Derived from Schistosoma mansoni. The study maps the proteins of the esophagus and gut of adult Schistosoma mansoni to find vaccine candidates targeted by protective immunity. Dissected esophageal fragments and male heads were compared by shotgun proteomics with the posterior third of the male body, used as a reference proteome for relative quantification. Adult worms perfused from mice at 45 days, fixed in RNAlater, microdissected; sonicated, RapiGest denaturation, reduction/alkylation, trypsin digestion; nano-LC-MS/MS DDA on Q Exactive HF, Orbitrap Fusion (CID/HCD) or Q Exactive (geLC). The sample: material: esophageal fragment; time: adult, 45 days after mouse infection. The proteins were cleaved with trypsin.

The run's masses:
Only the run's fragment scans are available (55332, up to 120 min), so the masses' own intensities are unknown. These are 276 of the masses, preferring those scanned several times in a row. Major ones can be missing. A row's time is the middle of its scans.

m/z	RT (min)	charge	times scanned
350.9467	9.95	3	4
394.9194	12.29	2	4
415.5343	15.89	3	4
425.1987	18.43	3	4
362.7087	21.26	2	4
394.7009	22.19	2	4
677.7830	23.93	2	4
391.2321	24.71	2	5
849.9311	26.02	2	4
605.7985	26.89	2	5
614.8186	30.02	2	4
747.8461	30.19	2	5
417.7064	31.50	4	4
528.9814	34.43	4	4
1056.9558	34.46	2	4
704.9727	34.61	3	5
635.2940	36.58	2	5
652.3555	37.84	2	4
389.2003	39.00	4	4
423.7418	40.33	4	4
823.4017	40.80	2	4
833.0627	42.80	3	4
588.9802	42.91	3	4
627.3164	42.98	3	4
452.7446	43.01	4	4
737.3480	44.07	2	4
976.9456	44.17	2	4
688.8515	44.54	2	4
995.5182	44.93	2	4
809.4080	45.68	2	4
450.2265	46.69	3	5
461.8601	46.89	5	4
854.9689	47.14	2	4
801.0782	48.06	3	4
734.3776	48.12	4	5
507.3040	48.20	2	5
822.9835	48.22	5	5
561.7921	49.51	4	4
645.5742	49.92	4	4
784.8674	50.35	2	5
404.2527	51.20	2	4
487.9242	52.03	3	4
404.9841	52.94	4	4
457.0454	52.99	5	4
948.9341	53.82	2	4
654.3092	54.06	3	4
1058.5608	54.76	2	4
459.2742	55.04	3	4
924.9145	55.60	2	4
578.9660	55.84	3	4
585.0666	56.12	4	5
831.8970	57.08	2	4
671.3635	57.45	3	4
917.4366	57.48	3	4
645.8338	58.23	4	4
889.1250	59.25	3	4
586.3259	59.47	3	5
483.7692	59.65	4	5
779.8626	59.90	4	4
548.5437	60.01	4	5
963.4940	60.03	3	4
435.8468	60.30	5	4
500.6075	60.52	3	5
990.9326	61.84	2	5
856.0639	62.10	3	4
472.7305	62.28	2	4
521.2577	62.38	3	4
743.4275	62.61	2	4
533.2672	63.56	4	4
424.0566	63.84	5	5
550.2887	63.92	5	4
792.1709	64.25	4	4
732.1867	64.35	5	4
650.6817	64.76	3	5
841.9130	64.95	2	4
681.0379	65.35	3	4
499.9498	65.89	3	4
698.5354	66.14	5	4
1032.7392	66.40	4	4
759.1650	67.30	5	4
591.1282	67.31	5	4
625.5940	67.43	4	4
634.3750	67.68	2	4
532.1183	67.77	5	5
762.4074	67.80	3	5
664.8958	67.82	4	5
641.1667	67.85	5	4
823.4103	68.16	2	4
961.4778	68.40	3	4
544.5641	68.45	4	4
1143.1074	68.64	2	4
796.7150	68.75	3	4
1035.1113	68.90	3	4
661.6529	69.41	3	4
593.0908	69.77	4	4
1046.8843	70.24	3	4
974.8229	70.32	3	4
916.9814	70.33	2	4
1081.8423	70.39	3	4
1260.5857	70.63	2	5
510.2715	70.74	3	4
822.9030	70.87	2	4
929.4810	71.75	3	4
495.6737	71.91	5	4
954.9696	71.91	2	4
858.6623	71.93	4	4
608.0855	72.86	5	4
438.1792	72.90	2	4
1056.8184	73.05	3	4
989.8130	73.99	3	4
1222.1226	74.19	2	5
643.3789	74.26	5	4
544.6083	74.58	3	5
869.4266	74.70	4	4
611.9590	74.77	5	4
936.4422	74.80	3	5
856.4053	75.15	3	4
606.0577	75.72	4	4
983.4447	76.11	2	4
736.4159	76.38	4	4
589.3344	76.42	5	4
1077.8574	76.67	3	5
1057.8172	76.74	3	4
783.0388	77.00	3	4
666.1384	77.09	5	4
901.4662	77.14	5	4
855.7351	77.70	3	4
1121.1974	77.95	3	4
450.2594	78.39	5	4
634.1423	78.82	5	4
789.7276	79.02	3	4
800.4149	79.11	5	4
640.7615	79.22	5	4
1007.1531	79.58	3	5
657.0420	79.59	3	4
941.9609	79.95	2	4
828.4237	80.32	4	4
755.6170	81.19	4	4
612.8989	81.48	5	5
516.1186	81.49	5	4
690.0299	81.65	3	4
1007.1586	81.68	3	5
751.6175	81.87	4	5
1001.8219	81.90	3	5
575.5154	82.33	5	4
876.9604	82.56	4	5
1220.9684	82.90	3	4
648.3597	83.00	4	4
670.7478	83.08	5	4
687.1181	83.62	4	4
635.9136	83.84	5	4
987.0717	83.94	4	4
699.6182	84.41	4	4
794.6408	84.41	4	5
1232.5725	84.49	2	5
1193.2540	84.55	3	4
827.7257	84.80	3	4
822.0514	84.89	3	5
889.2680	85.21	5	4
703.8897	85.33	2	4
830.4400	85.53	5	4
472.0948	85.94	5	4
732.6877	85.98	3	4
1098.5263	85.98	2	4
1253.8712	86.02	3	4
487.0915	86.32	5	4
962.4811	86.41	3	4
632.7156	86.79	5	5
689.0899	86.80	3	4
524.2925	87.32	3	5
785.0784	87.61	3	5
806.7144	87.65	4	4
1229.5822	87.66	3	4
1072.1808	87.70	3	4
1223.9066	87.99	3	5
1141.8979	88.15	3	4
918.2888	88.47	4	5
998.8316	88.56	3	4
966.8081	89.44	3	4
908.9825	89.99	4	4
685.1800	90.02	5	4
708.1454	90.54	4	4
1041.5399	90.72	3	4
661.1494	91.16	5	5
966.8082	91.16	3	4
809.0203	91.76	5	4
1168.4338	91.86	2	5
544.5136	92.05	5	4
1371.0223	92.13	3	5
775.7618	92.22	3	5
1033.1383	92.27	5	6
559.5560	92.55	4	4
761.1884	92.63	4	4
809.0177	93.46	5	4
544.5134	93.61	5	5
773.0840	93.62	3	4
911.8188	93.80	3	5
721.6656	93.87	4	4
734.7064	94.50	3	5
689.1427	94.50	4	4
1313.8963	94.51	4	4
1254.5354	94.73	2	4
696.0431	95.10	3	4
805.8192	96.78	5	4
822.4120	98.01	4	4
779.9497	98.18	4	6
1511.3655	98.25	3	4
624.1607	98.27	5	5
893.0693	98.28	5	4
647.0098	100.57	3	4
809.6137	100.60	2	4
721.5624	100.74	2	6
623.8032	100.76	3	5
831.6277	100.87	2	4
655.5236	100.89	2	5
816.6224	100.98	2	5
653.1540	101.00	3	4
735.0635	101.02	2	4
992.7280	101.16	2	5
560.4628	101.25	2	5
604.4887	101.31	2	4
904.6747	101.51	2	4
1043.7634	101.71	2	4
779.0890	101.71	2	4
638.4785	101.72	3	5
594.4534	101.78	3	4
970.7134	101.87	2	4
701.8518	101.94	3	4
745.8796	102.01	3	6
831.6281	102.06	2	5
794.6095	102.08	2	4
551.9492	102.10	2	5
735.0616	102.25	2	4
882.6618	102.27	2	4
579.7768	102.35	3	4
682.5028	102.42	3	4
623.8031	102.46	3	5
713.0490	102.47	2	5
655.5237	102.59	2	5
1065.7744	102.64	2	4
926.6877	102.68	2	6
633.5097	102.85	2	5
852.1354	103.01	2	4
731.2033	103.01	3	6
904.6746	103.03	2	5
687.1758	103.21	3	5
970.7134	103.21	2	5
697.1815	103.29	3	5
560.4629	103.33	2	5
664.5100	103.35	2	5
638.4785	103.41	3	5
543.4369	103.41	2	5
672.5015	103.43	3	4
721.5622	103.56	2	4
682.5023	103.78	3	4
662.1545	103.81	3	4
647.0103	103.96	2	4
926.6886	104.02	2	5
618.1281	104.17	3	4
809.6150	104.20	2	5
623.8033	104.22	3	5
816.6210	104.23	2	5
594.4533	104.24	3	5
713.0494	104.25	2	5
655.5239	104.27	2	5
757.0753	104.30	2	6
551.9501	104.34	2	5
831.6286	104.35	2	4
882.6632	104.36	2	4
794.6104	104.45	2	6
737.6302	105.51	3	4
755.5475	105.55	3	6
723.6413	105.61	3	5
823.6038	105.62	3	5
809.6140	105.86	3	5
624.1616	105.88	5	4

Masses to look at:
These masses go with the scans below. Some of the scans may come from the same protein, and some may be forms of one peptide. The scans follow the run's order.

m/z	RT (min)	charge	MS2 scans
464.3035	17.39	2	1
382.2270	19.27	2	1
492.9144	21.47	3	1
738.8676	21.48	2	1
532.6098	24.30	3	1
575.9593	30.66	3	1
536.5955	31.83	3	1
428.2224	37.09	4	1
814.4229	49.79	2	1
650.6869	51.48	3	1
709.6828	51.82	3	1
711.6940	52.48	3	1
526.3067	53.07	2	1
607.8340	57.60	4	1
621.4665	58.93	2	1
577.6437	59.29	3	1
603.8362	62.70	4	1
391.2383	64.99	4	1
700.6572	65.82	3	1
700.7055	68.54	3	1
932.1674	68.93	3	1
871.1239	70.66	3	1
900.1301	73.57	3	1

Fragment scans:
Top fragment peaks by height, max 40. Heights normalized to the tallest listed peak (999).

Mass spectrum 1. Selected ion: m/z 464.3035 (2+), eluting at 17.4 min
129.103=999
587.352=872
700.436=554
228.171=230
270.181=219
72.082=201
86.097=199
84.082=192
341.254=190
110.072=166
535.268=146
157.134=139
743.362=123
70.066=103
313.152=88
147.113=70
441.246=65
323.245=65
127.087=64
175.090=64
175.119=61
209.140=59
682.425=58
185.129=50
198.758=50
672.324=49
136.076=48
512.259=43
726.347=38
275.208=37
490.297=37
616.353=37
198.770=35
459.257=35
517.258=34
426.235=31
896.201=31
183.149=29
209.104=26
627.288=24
Fragment ions: imm P = 70.066 | imm V = 72.082 | imm K-NH3 = 84.082 | imm L/I = 86.097 | y1-H2O = 129.103 | y1 = 147.113 | b2 = 228.171 | y2 = 275.208 | internal PSGA = 313.152 | b3-H2O = 323.245 | b3 = 341.254 | internal PSGAK = 441.246 | y5 = 490.297 | y6 = 587.352 | y7-H2O = 682.425 | y7 = 700.436
Peptide call: VKLPSGAKK
Conf.: very high, 99%
Source protein: Large ribosomal subunit protein uL2 (G4LY29)

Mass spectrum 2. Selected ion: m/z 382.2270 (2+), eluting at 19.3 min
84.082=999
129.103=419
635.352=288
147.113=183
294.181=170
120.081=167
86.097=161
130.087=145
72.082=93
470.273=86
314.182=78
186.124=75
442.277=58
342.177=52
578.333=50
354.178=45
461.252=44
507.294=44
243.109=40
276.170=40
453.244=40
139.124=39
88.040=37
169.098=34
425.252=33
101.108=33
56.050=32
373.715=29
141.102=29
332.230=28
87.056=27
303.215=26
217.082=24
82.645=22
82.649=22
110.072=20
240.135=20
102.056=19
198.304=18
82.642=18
Fragment ions: imm V = 72.082 | imm K-NH3 = 84.082 | a1 = 101.108 | imm F = 120.081 | y1-H2O = 129.103 | y1-NH3 = 130.087 | y1 = 147.113 | b2-NH3 = 169.098 | b2 = 186.124 | b3-NH3 = 240.135 | internal GAGG = 243.109 | y2-H2O = 276.170 | y2 = 294.181 | b4 = 314.182 | b5-NH3 = 354.178 | precursor-NH3 2+ = 373.715 | a6 = 442.277 | b6-NH3 = 453.244 | b6 = 470.273 | y5 = 507.294 | y6 = 578.333 | y7 = 635.352
Peptide call: KGAGGVFK
Conf.: very high, 99%
Source protein: Large ribosomal subunit protein uL2 (G4LY29)

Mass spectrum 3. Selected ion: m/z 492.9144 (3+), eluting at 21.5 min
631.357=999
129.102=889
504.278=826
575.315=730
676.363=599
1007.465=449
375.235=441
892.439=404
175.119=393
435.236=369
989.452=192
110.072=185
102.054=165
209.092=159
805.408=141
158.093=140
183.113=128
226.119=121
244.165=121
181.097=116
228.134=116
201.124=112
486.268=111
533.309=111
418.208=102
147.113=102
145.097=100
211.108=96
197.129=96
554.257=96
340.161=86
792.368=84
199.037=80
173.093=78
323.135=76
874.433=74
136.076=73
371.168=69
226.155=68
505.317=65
Fragment ions: imm E = 102.054 | internal TA-CO = 145.097 | y1-NH3 = 158.093 | internal TA = 173.093 | y1 = 175.119 | internal SI-H2O = 183.113 | internal SI = 201.124 | b2-NH3 = 211.108 | b2 = 228.134 | y3 = 375.235 | y4-H2O = 486.268 | y4 = 504.278 | y5 = 575.315 | y6 = 676.363 | y7 = 805.408 | y8-H2O = 874.433 | y8 = 892.439 | y9-H2O = 989.452 | y9 = 1007.465
Peptide call: LNNKDSETAESIR
Conf.: very high, 99%
Source protein: Putative heat shock protein 70 (Hsp70) (A0A3Q0KK62)

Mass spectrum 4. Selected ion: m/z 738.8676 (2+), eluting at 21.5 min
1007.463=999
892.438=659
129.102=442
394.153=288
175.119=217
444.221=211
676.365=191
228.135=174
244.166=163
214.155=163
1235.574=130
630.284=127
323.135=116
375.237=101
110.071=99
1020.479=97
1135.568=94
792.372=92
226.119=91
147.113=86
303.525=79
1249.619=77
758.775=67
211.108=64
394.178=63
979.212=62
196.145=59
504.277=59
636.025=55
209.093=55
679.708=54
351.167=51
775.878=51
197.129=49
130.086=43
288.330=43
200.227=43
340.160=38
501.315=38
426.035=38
Same neutral mass as scan 3, in a different charge state and at about the same time. Recurring here: that scan's b2, y1, y3, y4, y6, y8 and y9.
Fragment ions: y1 = 175.119 | b2-NH3 = 211.108 | b2 = 228.135 | y3 = 375.237 | y4 = 504.277 | y6 = 676.365 | y8 = 892.438 | y9 = 1007.463 | y10 = 1135.568 | y11 = 1249.619
Peptide call: LNNKDSETAESIR
Conf.: very high, 99%
Source protein: Putative heat shock protein 70 (Hsp70) (A0A3Q0KK62)

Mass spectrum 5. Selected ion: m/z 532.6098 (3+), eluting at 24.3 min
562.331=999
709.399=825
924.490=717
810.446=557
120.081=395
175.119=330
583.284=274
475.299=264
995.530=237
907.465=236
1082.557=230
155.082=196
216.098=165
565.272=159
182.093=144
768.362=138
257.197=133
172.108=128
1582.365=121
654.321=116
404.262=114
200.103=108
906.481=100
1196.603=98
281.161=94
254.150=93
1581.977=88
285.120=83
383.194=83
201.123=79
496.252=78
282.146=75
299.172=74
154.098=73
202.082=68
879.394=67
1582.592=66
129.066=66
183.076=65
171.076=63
Fragment ions: imm F = 120.081 | a2 = 172.108 | y1 = 175.119 | b2-H2O = 182.093 | b2-NH3 = 183.076 | b2 = 200.103 | internal VT = 201.123 | internal NS = 202.082 | internal TN = 216.098 | b3-H2O = 281.161 | b3-NH3 = 282.146 | b3 = 299.172 | b4-NH3 = 383.194 | y3 = 404.262 | y4 = 475.299 | b5-H2O = 496.252 | y5 = 562.331 | b6-H2O = 583.284 | b7-H2O = 654.321 | y6 = 709.399 | b8-H2O = 768.362 | y7 = 810.446 | y8-H2O = 906.481 | y8-NH3 = 907.465 | y8 = 924.490 | y9 = 995.530 | y10 = 1082.557 | y11 = 1196.603
Peptide call: QAVTNSANTFSATKR
Conf.: very high, 99%
Source protein: Putative heat shock protein 70 (Hsp70) (A0A3Q0KK62)

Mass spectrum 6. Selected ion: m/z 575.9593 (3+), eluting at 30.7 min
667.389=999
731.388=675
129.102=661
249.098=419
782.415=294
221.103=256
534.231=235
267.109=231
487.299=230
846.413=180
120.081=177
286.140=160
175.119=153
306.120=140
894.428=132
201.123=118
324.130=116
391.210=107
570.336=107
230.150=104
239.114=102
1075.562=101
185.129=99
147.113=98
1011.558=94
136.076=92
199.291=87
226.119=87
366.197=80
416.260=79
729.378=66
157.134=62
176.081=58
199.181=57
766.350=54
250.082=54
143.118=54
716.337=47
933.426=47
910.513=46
Fragment ions: y1 = 175.119 | a2 = 239.114 | b2-H2O = 249.098 | b2 = 267.109 | internal GID = 286.140 | b3-H2O = 306.120 | b3 = 324.130 | y6 2+ = 366.197 | y3 = 416.260 | y4 = 487.299 | b5-H2O = 534.231 | y5-CH4SO = 570.336 | y6-CH4SO = 667.389 | y6 = 731.388 | y7-CH4SO = 782.415 | y7 = 846.413 | y8-CH4SO = 910.513 | y9-CH4SO = 1011.558 | y9 = 1075.562
Peptide call: EHGIDVTKDPM(ox)ALQR
Conf.: very high, 99%
Source protein: Putative heat shock protein 70 (Hsp70) (A0A3Q0KK62)

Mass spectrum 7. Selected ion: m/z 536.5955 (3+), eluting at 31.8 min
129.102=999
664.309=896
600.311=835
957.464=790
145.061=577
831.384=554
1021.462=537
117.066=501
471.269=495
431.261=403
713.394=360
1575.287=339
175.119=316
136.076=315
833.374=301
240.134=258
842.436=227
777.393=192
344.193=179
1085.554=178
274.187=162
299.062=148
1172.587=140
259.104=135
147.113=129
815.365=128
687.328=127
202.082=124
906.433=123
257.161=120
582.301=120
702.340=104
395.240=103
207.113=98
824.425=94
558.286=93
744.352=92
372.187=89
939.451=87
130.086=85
Fragment ions: a2 = 117.066 | b2 = 145.061 | y1 = 175.119 | b3 = 202.082 | y2-NH3 = 257.161 | b4 = 259.104 | y2 = 274.187 | a5 = 344.193 | b5 = 372.187 | y4-CH4SO = 471.269 | y5-CH4SO = 600.311 | y5 = 664.309 | b8 = 702.340 | y6-CH4SO = 713.394 | y6 = 777.393 | b9 = 831.384 | y7-CH4SO = 842.436 | y7 = 906.433 | y8-CH4SO = 957.464 | y8 = 1021.462 | y9-CH4SO = 1085.554 | y10-CH4SO = 1172.587
Peptide call: SGGGLSKDEIENM(ox)VR
Conf.: very high, 99%
Source protein: Putative heat shock protein 70 (Hsp70) (A0A3Q0KK62)

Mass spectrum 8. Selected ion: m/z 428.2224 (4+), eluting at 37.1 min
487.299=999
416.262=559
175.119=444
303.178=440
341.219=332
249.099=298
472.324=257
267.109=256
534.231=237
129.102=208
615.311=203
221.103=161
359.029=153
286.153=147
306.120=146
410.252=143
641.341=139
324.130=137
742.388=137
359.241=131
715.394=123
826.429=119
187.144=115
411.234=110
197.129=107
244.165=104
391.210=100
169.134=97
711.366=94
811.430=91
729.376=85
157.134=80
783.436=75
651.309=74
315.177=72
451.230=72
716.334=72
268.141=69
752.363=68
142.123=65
Compared with scan 6, the neutral mass is about 16.00 Da lighter. Shared peaks include scan 6's b2, b3, y1, y3 and y4. Moved by the same mass: that scan's y6 to 715.394.
Fragment ions: y1 = 175.119 | b2-H2O = 249.099 | b2 = 267.109 | y2-NH3 = 286.153 | y2 = 303.178 | b3-H2O = 306.120 | b3 = 324.130 | y3 = 416.262 | y4 = 487.299 | b5-H2O = 534.231 | b6 = 651.309 | y6 = 715.394 | b7 = 752.363
Peptide call: EHGIDVTKDPMALQR
Conf.: very high, 99%
Source protein: Putative heat shock protein 70 (Hsp70) (A0A3Q0KK62)

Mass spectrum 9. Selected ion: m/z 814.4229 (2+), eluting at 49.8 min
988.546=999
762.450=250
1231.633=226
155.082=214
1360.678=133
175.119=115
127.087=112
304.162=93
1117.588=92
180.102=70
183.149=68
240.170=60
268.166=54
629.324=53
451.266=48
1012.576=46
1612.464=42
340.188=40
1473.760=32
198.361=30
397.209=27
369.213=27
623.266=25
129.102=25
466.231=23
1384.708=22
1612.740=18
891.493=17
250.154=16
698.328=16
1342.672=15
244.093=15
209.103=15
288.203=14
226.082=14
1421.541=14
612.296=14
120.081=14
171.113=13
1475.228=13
Fragment ions: a2 = 127.087 | b2 = 155.082 | y1 = 175.119 | internal EN-H2O = 226.082 | a3 = 240.170 | internal EN = 244.093 | b3-H2O = 250.154 | b3 = 268.166 | y2 = 288.203 | internal PIE = 340.188 | a4 = 369.213 | b4 = 397.209 | y3 = 451.266 | b6-NH3 = 623.266 | y6 = 762.450 | y7 = 891.493 | y8 = 988.546 | y9 = 1117.588 | y10 = 1231.633 | y11-H2O = 1342.672 | y11 = 1360.678 | y12 = 1473.760
Peptide call: GPIENEPEPTIYIR
Conf.: very high, 99%
Source protein: Putative mitotic checkpoint protein bub3 (A0A3Q0KF79)

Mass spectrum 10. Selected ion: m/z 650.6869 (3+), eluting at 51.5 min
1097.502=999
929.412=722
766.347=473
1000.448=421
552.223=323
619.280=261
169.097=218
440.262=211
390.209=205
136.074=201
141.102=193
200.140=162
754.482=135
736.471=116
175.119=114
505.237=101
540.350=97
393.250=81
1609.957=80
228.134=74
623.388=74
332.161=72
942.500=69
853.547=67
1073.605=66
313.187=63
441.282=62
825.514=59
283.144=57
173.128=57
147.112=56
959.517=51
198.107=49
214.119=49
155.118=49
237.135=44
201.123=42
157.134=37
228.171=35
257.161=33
Fragment ions: imm Y = 136.074 | internal PA-CO = 141.102 | internal PA = 169.097 | internal TV-CO = 173.128 | y1 = 175.119 | internal TV = 201.123 | internal NV = 214.119 | b2 = 228.171 | internal NVV = 313.187 | internal PAY = 332.161 | y3 = 390.209 | b4 = 441.282 | y4 = 505.237 | b5 = 540.350 | y5 = 619.280 | b7-H2O = 736.471 | b7 = 754.482 | y6 = 766.347 | b8 = 853.547 | y7 = 929.412 | y8 = 1000.448 | y9 = 1097.502
Peptide call: VKNVVITVPAYFNDSQR
Conf.: very high, 99%
Source protein: Putative heat shock protein 70 (Hsp70) (A0A3Q0KK62)

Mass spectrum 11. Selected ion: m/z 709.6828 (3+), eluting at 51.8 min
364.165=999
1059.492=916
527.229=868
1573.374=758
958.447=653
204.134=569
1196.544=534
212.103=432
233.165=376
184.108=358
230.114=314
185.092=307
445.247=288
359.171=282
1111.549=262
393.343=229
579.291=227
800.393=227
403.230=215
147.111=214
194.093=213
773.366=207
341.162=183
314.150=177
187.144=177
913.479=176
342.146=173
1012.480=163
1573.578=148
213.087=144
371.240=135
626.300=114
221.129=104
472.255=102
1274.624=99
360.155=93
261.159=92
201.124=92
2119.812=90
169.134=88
Fragment ions: y1 = 147.111 | y2 = 204.134 | b2-H2O = 212.103 | b2-NH3 = 213.087 | b2 = 230.114 | internal FI-CO = 233.165 | internal FI = 261.159 | b3-H2O = 359.171 | b3-NH3 = 360.155 | y3 = 364.165 | b4-H2O = 472.255 | y4 = 527.229 | y5 = 626.300 | y6 = 773.366 | b8-H2O = 800.393 | b9-H2O = 913.479 | y8 = 958.447 | y9 = 1059.492 | y10 = 1196.544
Peptide call: QTFIAAEGLHTGQFVYC(cam)GK
Conf.: very high, 99%
Source protein: Large ribosomal subunit protein uL2 (G4LY29)

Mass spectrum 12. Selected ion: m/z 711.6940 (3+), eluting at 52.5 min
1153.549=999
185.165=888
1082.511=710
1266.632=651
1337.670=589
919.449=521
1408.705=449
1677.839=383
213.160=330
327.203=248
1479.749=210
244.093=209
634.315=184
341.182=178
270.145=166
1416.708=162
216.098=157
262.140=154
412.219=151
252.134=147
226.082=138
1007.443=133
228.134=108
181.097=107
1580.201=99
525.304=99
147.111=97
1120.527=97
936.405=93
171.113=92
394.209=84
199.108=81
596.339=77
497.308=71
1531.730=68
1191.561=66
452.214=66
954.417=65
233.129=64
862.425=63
Fragment ions: y1 = 147.111 | internal GL = 171.113 | internal PT-H2O = 181.097 | a2 = 185.165 | internal PT = 199.108 | b2 = 213.160 | internal NE-CO = 216.098 | internal NE-H2O = 226.082 | internal IN = 228.134 | internal NE = 244.093 | internal PTA-H2O = 252.134 | y2 = 262.140 | internal PTA = 270.145 | b3 = 327.203 | internal PTAA = 341.182 | internal PTAAA = 412.219 | internal PTAAAL = 525.304 | y5 = 634.315 | y7 = 862.425 | y8 = 919.449 | y9 = 1082.511 | y10 = 1153.549 | y11 = 1266.632 | y12 = 1337.670 | y13 = 1408.705 | y14 = 1479.749 | y16 = 1677.839
Peptide call: VINEPTAAALAYGLDRTDDK
Conf.: high, 90%
Source protein: Putative heat shock protein 70 (Hsp70) (A0A3Q0KK62)

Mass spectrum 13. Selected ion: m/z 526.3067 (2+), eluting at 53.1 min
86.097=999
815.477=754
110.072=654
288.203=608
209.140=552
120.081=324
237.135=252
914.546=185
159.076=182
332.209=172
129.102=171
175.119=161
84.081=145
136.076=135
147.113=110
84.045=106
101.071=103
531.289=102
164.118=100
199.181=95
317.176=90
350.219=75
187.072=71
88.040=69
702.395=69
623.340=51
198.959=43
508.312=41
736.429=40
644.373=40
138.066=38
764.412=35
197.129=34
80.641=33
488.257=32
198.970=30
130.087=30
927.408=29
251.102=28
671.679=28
Fragment ions: imm L/I = 86.097 | imm D = 88.040 | imm H = 110.072 | y1 = 175.119 | a2 = 209.140 | b2 = 237.135 | y2 = 288.203 | b3-H2O = 332.209 | b3 = 350.219 | y5 = 702.395 | b6 = 764.412 | y6 = 815.477 | y7 = 914.546
Peptide call: HVLIWDLR
Conf.: very high, 99%
Source protein: Putative mitotic checkpoint protein bub3 (A0A3Q0KF79)

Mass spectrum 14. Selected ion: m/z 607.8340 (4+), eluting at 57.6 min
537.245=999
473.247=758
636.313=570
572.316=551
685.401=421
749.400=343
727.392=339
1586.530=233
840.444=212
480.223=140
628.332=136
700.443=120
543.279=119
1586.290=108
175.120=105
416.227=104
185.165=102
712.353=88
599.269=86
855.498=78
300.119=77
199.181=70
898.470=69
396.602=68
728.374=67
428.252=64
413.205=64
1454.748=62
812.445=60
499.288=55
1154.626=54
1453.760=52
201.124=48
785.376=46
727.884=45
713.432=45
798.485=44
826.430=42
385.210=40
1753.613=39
Fragment ions: y1 = 175.120 | internal PSD = 300.119 | internal PSDI = 413.205 | y4-CH4SO = 416.227 | b4 = 428.252 | y5-CH4SO = 473.247 | y4 = 480.223 | b5 = 499.288 | y5 = 537.245 | y11-H2O 2+ = 572.316 | internal PSDIGE = 599.269 | b6 = 628.332 | y6 = 636.313 | y7-CH4SO = 685.401 | b7 = 727.392 | y7 = 749.400 | y8-CH4SO = 798.485 | b8 = 855.498 | b14 = 1453.760
Peptide call: ALKDAEVKPSDIGEIILVGGM(ox)TR
Conf.: very high, 99%
Source protein: Putative heat shock protein 70 (Hsp70) (A0A3Q0KK62)

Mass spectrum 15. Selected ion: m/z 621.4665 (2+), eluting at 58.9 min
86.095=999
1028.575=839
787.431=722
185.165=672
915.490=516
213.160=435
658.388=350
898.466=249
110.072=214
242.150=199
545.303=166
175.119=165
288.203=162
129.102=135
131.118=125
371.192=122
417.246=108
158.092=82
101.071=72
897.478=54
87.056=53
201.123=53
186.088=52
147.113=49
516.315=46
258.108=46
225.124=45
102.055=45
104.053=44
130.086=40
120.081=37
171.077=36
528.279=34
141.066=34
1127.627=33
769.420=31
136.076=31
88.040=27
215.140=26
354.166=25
Fragment ions: none
Peptide call: unidentified
Part of the spectrum fits: LVLQELQELR (2+, m/z 620.87): y1 = 175.119 | b2 = 213.160 | y2 = 288.203 | y3 = 417.246 | y4 = 545.303 | y5 = 658.388 | y6 = 787.431 | y7 = 915.490 | y8 = 1028.575

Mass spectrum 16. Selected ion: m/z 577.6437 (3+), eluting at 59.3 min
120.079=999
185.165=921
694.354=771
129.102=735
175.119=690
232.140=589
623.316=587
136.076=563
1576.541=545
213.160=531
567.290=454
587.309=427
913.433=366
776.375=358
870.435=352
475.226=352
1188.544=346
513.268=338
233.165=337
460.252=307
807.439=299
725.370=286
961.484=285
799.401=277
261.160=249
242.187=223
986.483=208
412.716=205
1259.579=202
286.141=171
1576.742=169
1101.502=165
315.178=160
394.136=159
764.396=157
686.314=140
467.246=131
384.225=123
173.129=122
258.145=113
Fragment ions: a1 = 129.102 | imm Y = 136.076 | y1 = 175.119 | a2 = 242.187 | internal GLD = 286.141 | b3 = 384.225 | y4 = 460.252 | b4 = 513.268 | y5 = 623.316 | y6 = 694.354 | b7-H2O = 764.396 | y7 = 807.439
Peptide call: (cam)-VINEPTAAALAYGLDR
Conf.: very low, 30%
Source protein: Putative heat shock protein 70 (Hsp70) (A0A3Q0KK62), if the peptide is right

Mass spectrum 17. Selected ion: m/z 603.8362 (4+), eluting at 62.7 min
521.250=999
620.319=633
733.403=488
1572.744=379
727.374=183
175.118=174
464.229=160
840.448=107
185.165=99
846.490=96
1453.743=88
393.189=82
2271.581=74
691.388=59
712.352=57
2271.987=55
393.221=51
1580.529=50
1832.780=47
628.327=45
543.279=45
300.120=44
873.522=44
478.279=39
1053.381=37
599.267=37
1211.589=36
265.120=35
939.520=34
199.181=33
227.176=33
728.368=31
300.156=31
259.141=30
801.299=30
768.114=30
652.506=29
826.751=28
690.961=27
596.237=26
Relative to scan 14, the neutral mass is about 15.99 Da lighter. Recurring here: scan 14's b6, b14 and y1. Moved by the same mass: scan 14's y4 to 464.229, y5 to 521.250, y6 to 620.319, y7 to 733.403.
Fragment ions: y1 = 175.118 | internal II-CO = 199.181 | internal II = 227.176 | y2-NH3 = 259.141 | internal PSD = 300.120 | internal AEV = 300.156 | y4 = 464.229 | y5 = 521.250 | internal PSDIGE = 599.267 | y6 = 620.319 | b6 = 628.327 | b14 2+ = 727.374 | y7 = 733.403 | b16 2+ = 840.448 | y8 = 846.490 | b14 = 1453.743
Peptide call: ALKDAEVKPSDIGEIILVGGMTR
Conf.: high, 90%
Source protein: Putative heat shock protein 70 (Hsp70) (A0A3Q0KK62)

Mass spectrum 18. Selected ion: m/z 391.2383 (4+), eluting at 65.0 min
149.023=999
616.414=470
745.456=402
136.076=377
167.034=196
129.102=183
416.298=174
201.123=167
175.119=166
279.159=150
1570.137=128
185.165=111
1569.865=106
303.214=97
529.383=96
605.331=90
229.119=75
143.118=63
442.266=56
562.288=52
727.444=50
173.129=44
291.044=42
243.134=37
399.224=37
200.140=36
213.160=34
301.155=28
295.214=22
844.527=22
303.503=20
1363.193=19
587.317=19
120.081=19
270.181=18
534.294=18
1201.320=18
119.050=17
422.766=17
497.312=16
Fragment ions: imm Y = 136.076 | internal SL-CO = 173.129 | y1 = 175.119 | internal LV-CO = 185.165 | b2 = 200.140 | internal SL = 201.123 | internal LV = 213.160 | internal VE = 229.119 | internal LE = 243.134 | b3-H2O = 295.214 | y2 = 303.214 | y3 = 416.298 | y7 2+ = 422.766 | b4 = 442.266 | y4 = 529.383 | internal KLEY = 534.294 | b5-H2O = 587.317 | b5 = 605.331 | y5 = 616.414 | y6-H2O = 727.444 | y6 = 745.456 | y7 = 844.527
Peptide call: AKLEYLVESLIKR
Conf.: very high, 99%
Source protein: Putative heat shock protein 70 (Hsp70) (A0A3Q0KK62)

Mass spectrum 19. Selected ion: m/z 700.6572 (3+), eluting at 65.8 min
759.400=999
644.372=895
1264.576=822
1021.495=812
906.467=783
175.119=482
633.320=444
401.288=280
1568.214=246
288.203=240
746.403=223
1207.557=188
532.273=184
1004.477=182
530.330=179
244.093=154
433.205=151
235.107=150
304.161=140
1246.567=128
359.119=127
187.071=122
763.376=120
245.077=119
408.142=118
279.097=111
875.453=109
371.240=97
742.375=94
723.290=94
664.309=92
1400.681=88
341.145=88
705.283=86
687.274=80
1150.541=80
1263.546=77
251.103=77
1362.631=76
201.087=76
Fragment ions: y1 = 175.119 | internal GE = 187.071 | internal NE = 244.093 | internal ED = 245.077 | y2 = 288.203 | internal DNE = 359.119 | y3 = 401.288 | y4 = 530.330 | y5 = 644.372 | b7-H2O = 705.283 | b7 = 723.290 | y6-NH3 = 742.375 | y6 = 759.400 | y7 = 906.467 | y8-NH3 = 1004.477 | y8 = 1021.495 | y9 = 1150.541 | y10 = 1207.557 | y11-H2O = 1246.567 | y11 = 1264.576
Peptide call: STNGDTFLGGEDFDNELLR
Conf.: very high, 99%
Source protein: Putative heat shock protein 70 (Hsp70) (A0A3Q0KK62)

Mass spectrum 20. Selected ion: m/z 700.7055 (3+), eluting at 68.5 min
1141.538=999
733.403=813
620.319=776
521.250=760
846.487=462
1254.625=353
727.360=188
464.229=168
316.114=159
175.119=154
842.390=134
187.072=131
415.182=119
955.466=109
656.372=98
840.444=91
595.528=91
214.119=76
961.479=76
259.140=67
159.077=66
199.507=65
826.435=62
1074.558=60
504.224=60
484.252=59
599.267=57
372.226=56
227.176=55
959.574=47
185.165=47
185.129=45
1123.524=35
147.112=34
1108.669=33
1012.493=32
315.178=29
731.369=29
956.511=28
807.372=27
Against scan 17, the neutral mass is about 312.22 Da lighter. Shared peaks include that scan's y1, y4, y5, y6, y7 and y8. Shifted by that mass: that scan's b6 to 316.114 (b3 here), b14 to 1141.538 (b11 here).
Fragment ions: a2 = 159.077 | y1 = 175.119 | b2 = 187.072 | internal VGG = 214.119 | internal II = 227.176 | y2-NH3 = 259.140 | b3 = 316.114 | b4 = 415.182 | y4 = 464.229 | y5-NH3 = 504.224 | y5 = 521.250 | internal PSDIGE = 599.267 | y6 = 620.319 | b7 = 727.360 | y7 = 733.403 | b8 = 842.390 | y8 = 846.487 | b9 = 955.466 | y9 = 959.574 | b10 = 1012.493 | b11-H2O = 1123.524 | b11 = 1141.538 | b12 = 1254.625
Peptide call: DAEVKPSDIGEIILVGGMTR
Conf.: very high, 99%
Source protein: Putative heat shock protein 70 (Hsp70) (A0A3Q0KK62)

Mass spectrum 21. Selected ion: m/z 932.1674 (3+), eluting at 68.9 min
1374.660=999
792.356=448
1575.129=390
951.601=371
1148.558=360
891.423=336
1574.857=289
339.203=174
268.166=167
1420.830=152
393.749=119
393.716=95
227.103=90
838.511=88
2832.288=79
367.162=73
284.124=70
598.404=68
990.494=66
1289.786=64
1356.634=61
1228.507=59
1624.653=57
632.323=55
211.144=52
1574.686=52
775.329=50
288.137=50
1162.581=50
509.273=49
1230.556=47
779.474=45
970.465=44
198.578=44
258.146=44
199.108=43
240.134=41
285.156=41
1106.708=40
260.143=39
Fragment ions: internal PE-CO = 199.108 | internal LP = 211.144 | internal PE = 227.103 | y2-H2O = 258.146 | internal PIG = 268.166 | internal PEG = 284.124 | internal IGN = 285.156 | internal PIGA = 339.203 | y5 = 632.323 | y6-NH3 = 775.329 | y6 = 792.356 | b8 = 838.511 | y7 = 891.423 | b9 = 951.601 | y18-NH3 2+ = 970.465 | y8 = 990.494 | y10 = 1148.558 | b13 = 1289.786 | y12-H2O = 1356.634 | y12 = 1374.660 | b14 = 1420.830
Peptide call: AKLQIGNILPIGAMPEGTVVC(cam)NLEEK
Conf.: high, 90%
Source protein: Large ribosomal subunit protein uL2 (G4LY29)

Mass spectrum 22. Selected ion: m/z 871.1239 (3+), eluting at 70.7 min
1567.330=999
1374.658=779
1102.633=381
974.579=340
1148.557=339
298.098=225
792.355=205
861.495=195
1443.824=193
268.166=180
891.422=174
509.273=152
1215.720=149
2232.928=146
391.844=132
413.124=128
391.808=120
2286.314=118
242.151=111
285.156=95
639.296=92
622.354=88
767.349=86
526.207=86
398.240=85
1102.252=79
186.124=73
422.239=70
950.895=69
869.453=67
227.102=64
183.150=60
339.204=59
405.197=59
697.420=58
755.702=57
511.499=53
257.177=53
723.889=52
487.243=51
Relative to scan 21, this peptide measures about 183.13 Da lighter. Recurring here: scan 21's y6, y7, y10 and y12.
Fragment ions: b2 = 242.151 | internal PIG = 268.166 | internal IGN = 285.156 | internal PIGA = 339.204 | internal IGNI = 398.240 | y3 = 405.197 | y8-NH3 2+ = 487.243 | b5-NH3 = 509.273 | b6-NH3 = 622.354 | y11 2+ = 639.296 | y6 = 792.355 | y7 = 891.422 | y10 = 1148.557 | y12 = 1374.658
Peptide call: LQIGNILPIGAM(ox)PEGTVVC(cam)NLEEK
Conf.: high, 90%
Source protein: Large ribosomal subunit protein uL2 (G4LY29)

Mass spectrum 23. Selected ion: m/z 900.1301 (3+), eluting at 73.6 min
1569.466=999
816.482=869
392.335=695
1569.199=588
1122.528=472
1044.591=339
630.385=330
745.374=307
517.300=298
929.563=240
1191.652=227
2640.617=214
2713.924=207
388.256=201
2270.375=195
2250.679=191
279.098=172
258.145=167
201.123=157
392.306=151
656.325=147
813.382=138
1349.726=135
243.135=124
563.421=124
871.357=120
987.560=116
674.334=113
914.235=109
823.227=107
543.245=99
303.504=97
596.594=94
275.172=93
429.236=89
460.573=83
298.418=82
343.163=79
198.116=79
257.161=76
Fragment ions: internal IS = 201.123 | internal LE = 243.135 | y2-H2O = 257.161 | y2-NH3 = 258.145 | y2 = 275.172 | internal YD = 279.098 | internal DLGG = 343.163 | y3 = 388.256 | internal SVLE = 429.236 | y4 = 517.300 | b5-H2O = 543.245 | y5 = 630.385 | b6-H2O = 656.325 | b6 = 674.334 | b7 = 745.374 | y7 = 816.482 | y8 = 929.563 | y9 = 1044.591 | b10 = 1122.528 | y10 = 1191.652 | y12 = 1349.726
Peptide call: TDDKTIAVYDLGGGTFDISVLEIQK
Conf.: very high, 99%
Source protein: Putative heat shock protein 70 (Hsp70) (A0A3Q0KK62)

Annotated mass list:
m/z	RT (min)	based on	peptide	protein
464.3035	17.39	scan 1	VKLPSGAKK	Large ribosomal subunit protein uL2 (G4LY29)
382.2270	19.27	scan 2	KGAGGVFK	Large ribosomal subunit protein uL2 (G4LY29)
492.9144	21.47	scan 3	LNNKDSETAESIR	Putative heat shock protein 70 (Hsp70) (A0A3Q0KK62)
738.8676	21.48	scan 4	LNNKDSETAESIR	Putative heat shock protein 70 (Hsp70) (A0A3Q0KK62)
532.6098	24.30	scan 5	QAVTNSANTFSATKR	Putative heat shock protein 70 (Hsp70) (A0A3Q0KK62)
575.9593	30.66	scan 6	EHGIDVTKDPM(ox)ALQR	Putative heat shock protein 70 (Hsp70) (A0A3Q0KK62)
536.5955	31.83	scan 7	SGGGLSKDEIENM(ox)VR	Putative heat shock protein 70 (Hsp70) (A0A3Q0KK62)
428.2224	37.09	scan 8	EHGIDVTKDPMALQR	Putative heat shock protein 70 (Hsp70) (A0A3Q0KK62)
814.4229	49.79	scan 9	GPIENEPEPTIYIR	Putative mitotic checkpoint protein bub3 (A0A3Q0KF79)
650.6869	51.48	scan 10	VKNVVITVPAYFNDSQR	Putative heat shock protein 70 (Hsp70) (A0A3Q0KK62)
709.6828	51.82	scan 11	QTFIAAEGLHTGQFVYC(cam)GK	Large ribosomal subunit protein uL2 (G4LY29)
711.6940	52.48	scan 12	VINEPTAAALAYGLDRTDDK	Putative heat shock protein 70 (Hsp70) (A0A3Q0KK62)
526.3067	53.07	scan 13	HVLIWDLR	Putative mitotic checkpoint protein bub3 (A0A3Q0KF79)
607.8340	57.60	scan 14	ALKDAEVKPSDIGEIILVGGM(ox)TR	Putative heat shock protein 70 (Hsp70) (A0A3Q0KK62)
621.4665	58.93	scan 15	unknown	-
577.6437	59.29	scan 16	(cam)-VINEPTAAALAYGLDR (only a guess)	Putative heat shock protein 70 (Hsp70) (A0A3Q0KK62), if the peptide is right
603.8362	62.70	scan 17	ALKDAEVKPSDIGEIILVGGMTR	Putative heat shock protein 70 (Hsp70) (A0A3Q0KK62)
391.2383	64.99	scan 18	AKLEYLVESLIKR	Putative heat shock protein 70 (Hsp70) (A0A3Q0KK62)
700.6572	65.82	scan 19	STNGDTFLGGEDFDNELLR	Putative heat shock protein 70 (Hsp70) (A0A3Q0KK62)
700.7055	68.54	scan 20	DAEVKPSDIGEIILVGGMTR	Putative heat shock protein 70 (Hsp70) (A0A3Q0KK62)
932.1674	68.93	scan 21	AKLQIGNILPIGAMPEGTVVC(cam)NLEEK	Large ribosomal subunit protein uL2 (G4LY29)
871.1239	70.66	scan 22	LQIGNILPIGAM(ox)PEGTVVC(cam)NLEEK	Large ribosomal subunit protein uL2 (G4LY29)
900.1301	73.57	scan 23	TDDKTIAVYDLGGGTFDISVLEIQK	Putative heat shock protein 70 (Hsp70) (A0A3Q0KK62)

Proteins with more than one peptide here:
- Scans 1, 2, 11, 21 and 22: 5 peptides of Large ribosomal subunit protein uL2 (G4LY29). These scans cover residues 10-17, 74-92, 94-119 and 148-156 of its 259 residues.
- Scans 3, 4, 5, 6, 7, 8, 10, 12, 14, 17, 18, 19, 20 and 23: 11 peptides of Putative heat shock protein 70 (Hsp70) (A0A3Q0KK62). These scans cover residues 85-99, 163-179, 196-236, 243-261, 270-284, 326-338, 346-368, 526-540 and 599-611 of its 653 residues. Scan 16 may belong here too.
- Scans 9 and 13: 2 peptides of Putative mitotic checkpoint protein bub3 (A0A3Q0KF79). These scans cover residues 175-182 and 319-332 of its 367 residues.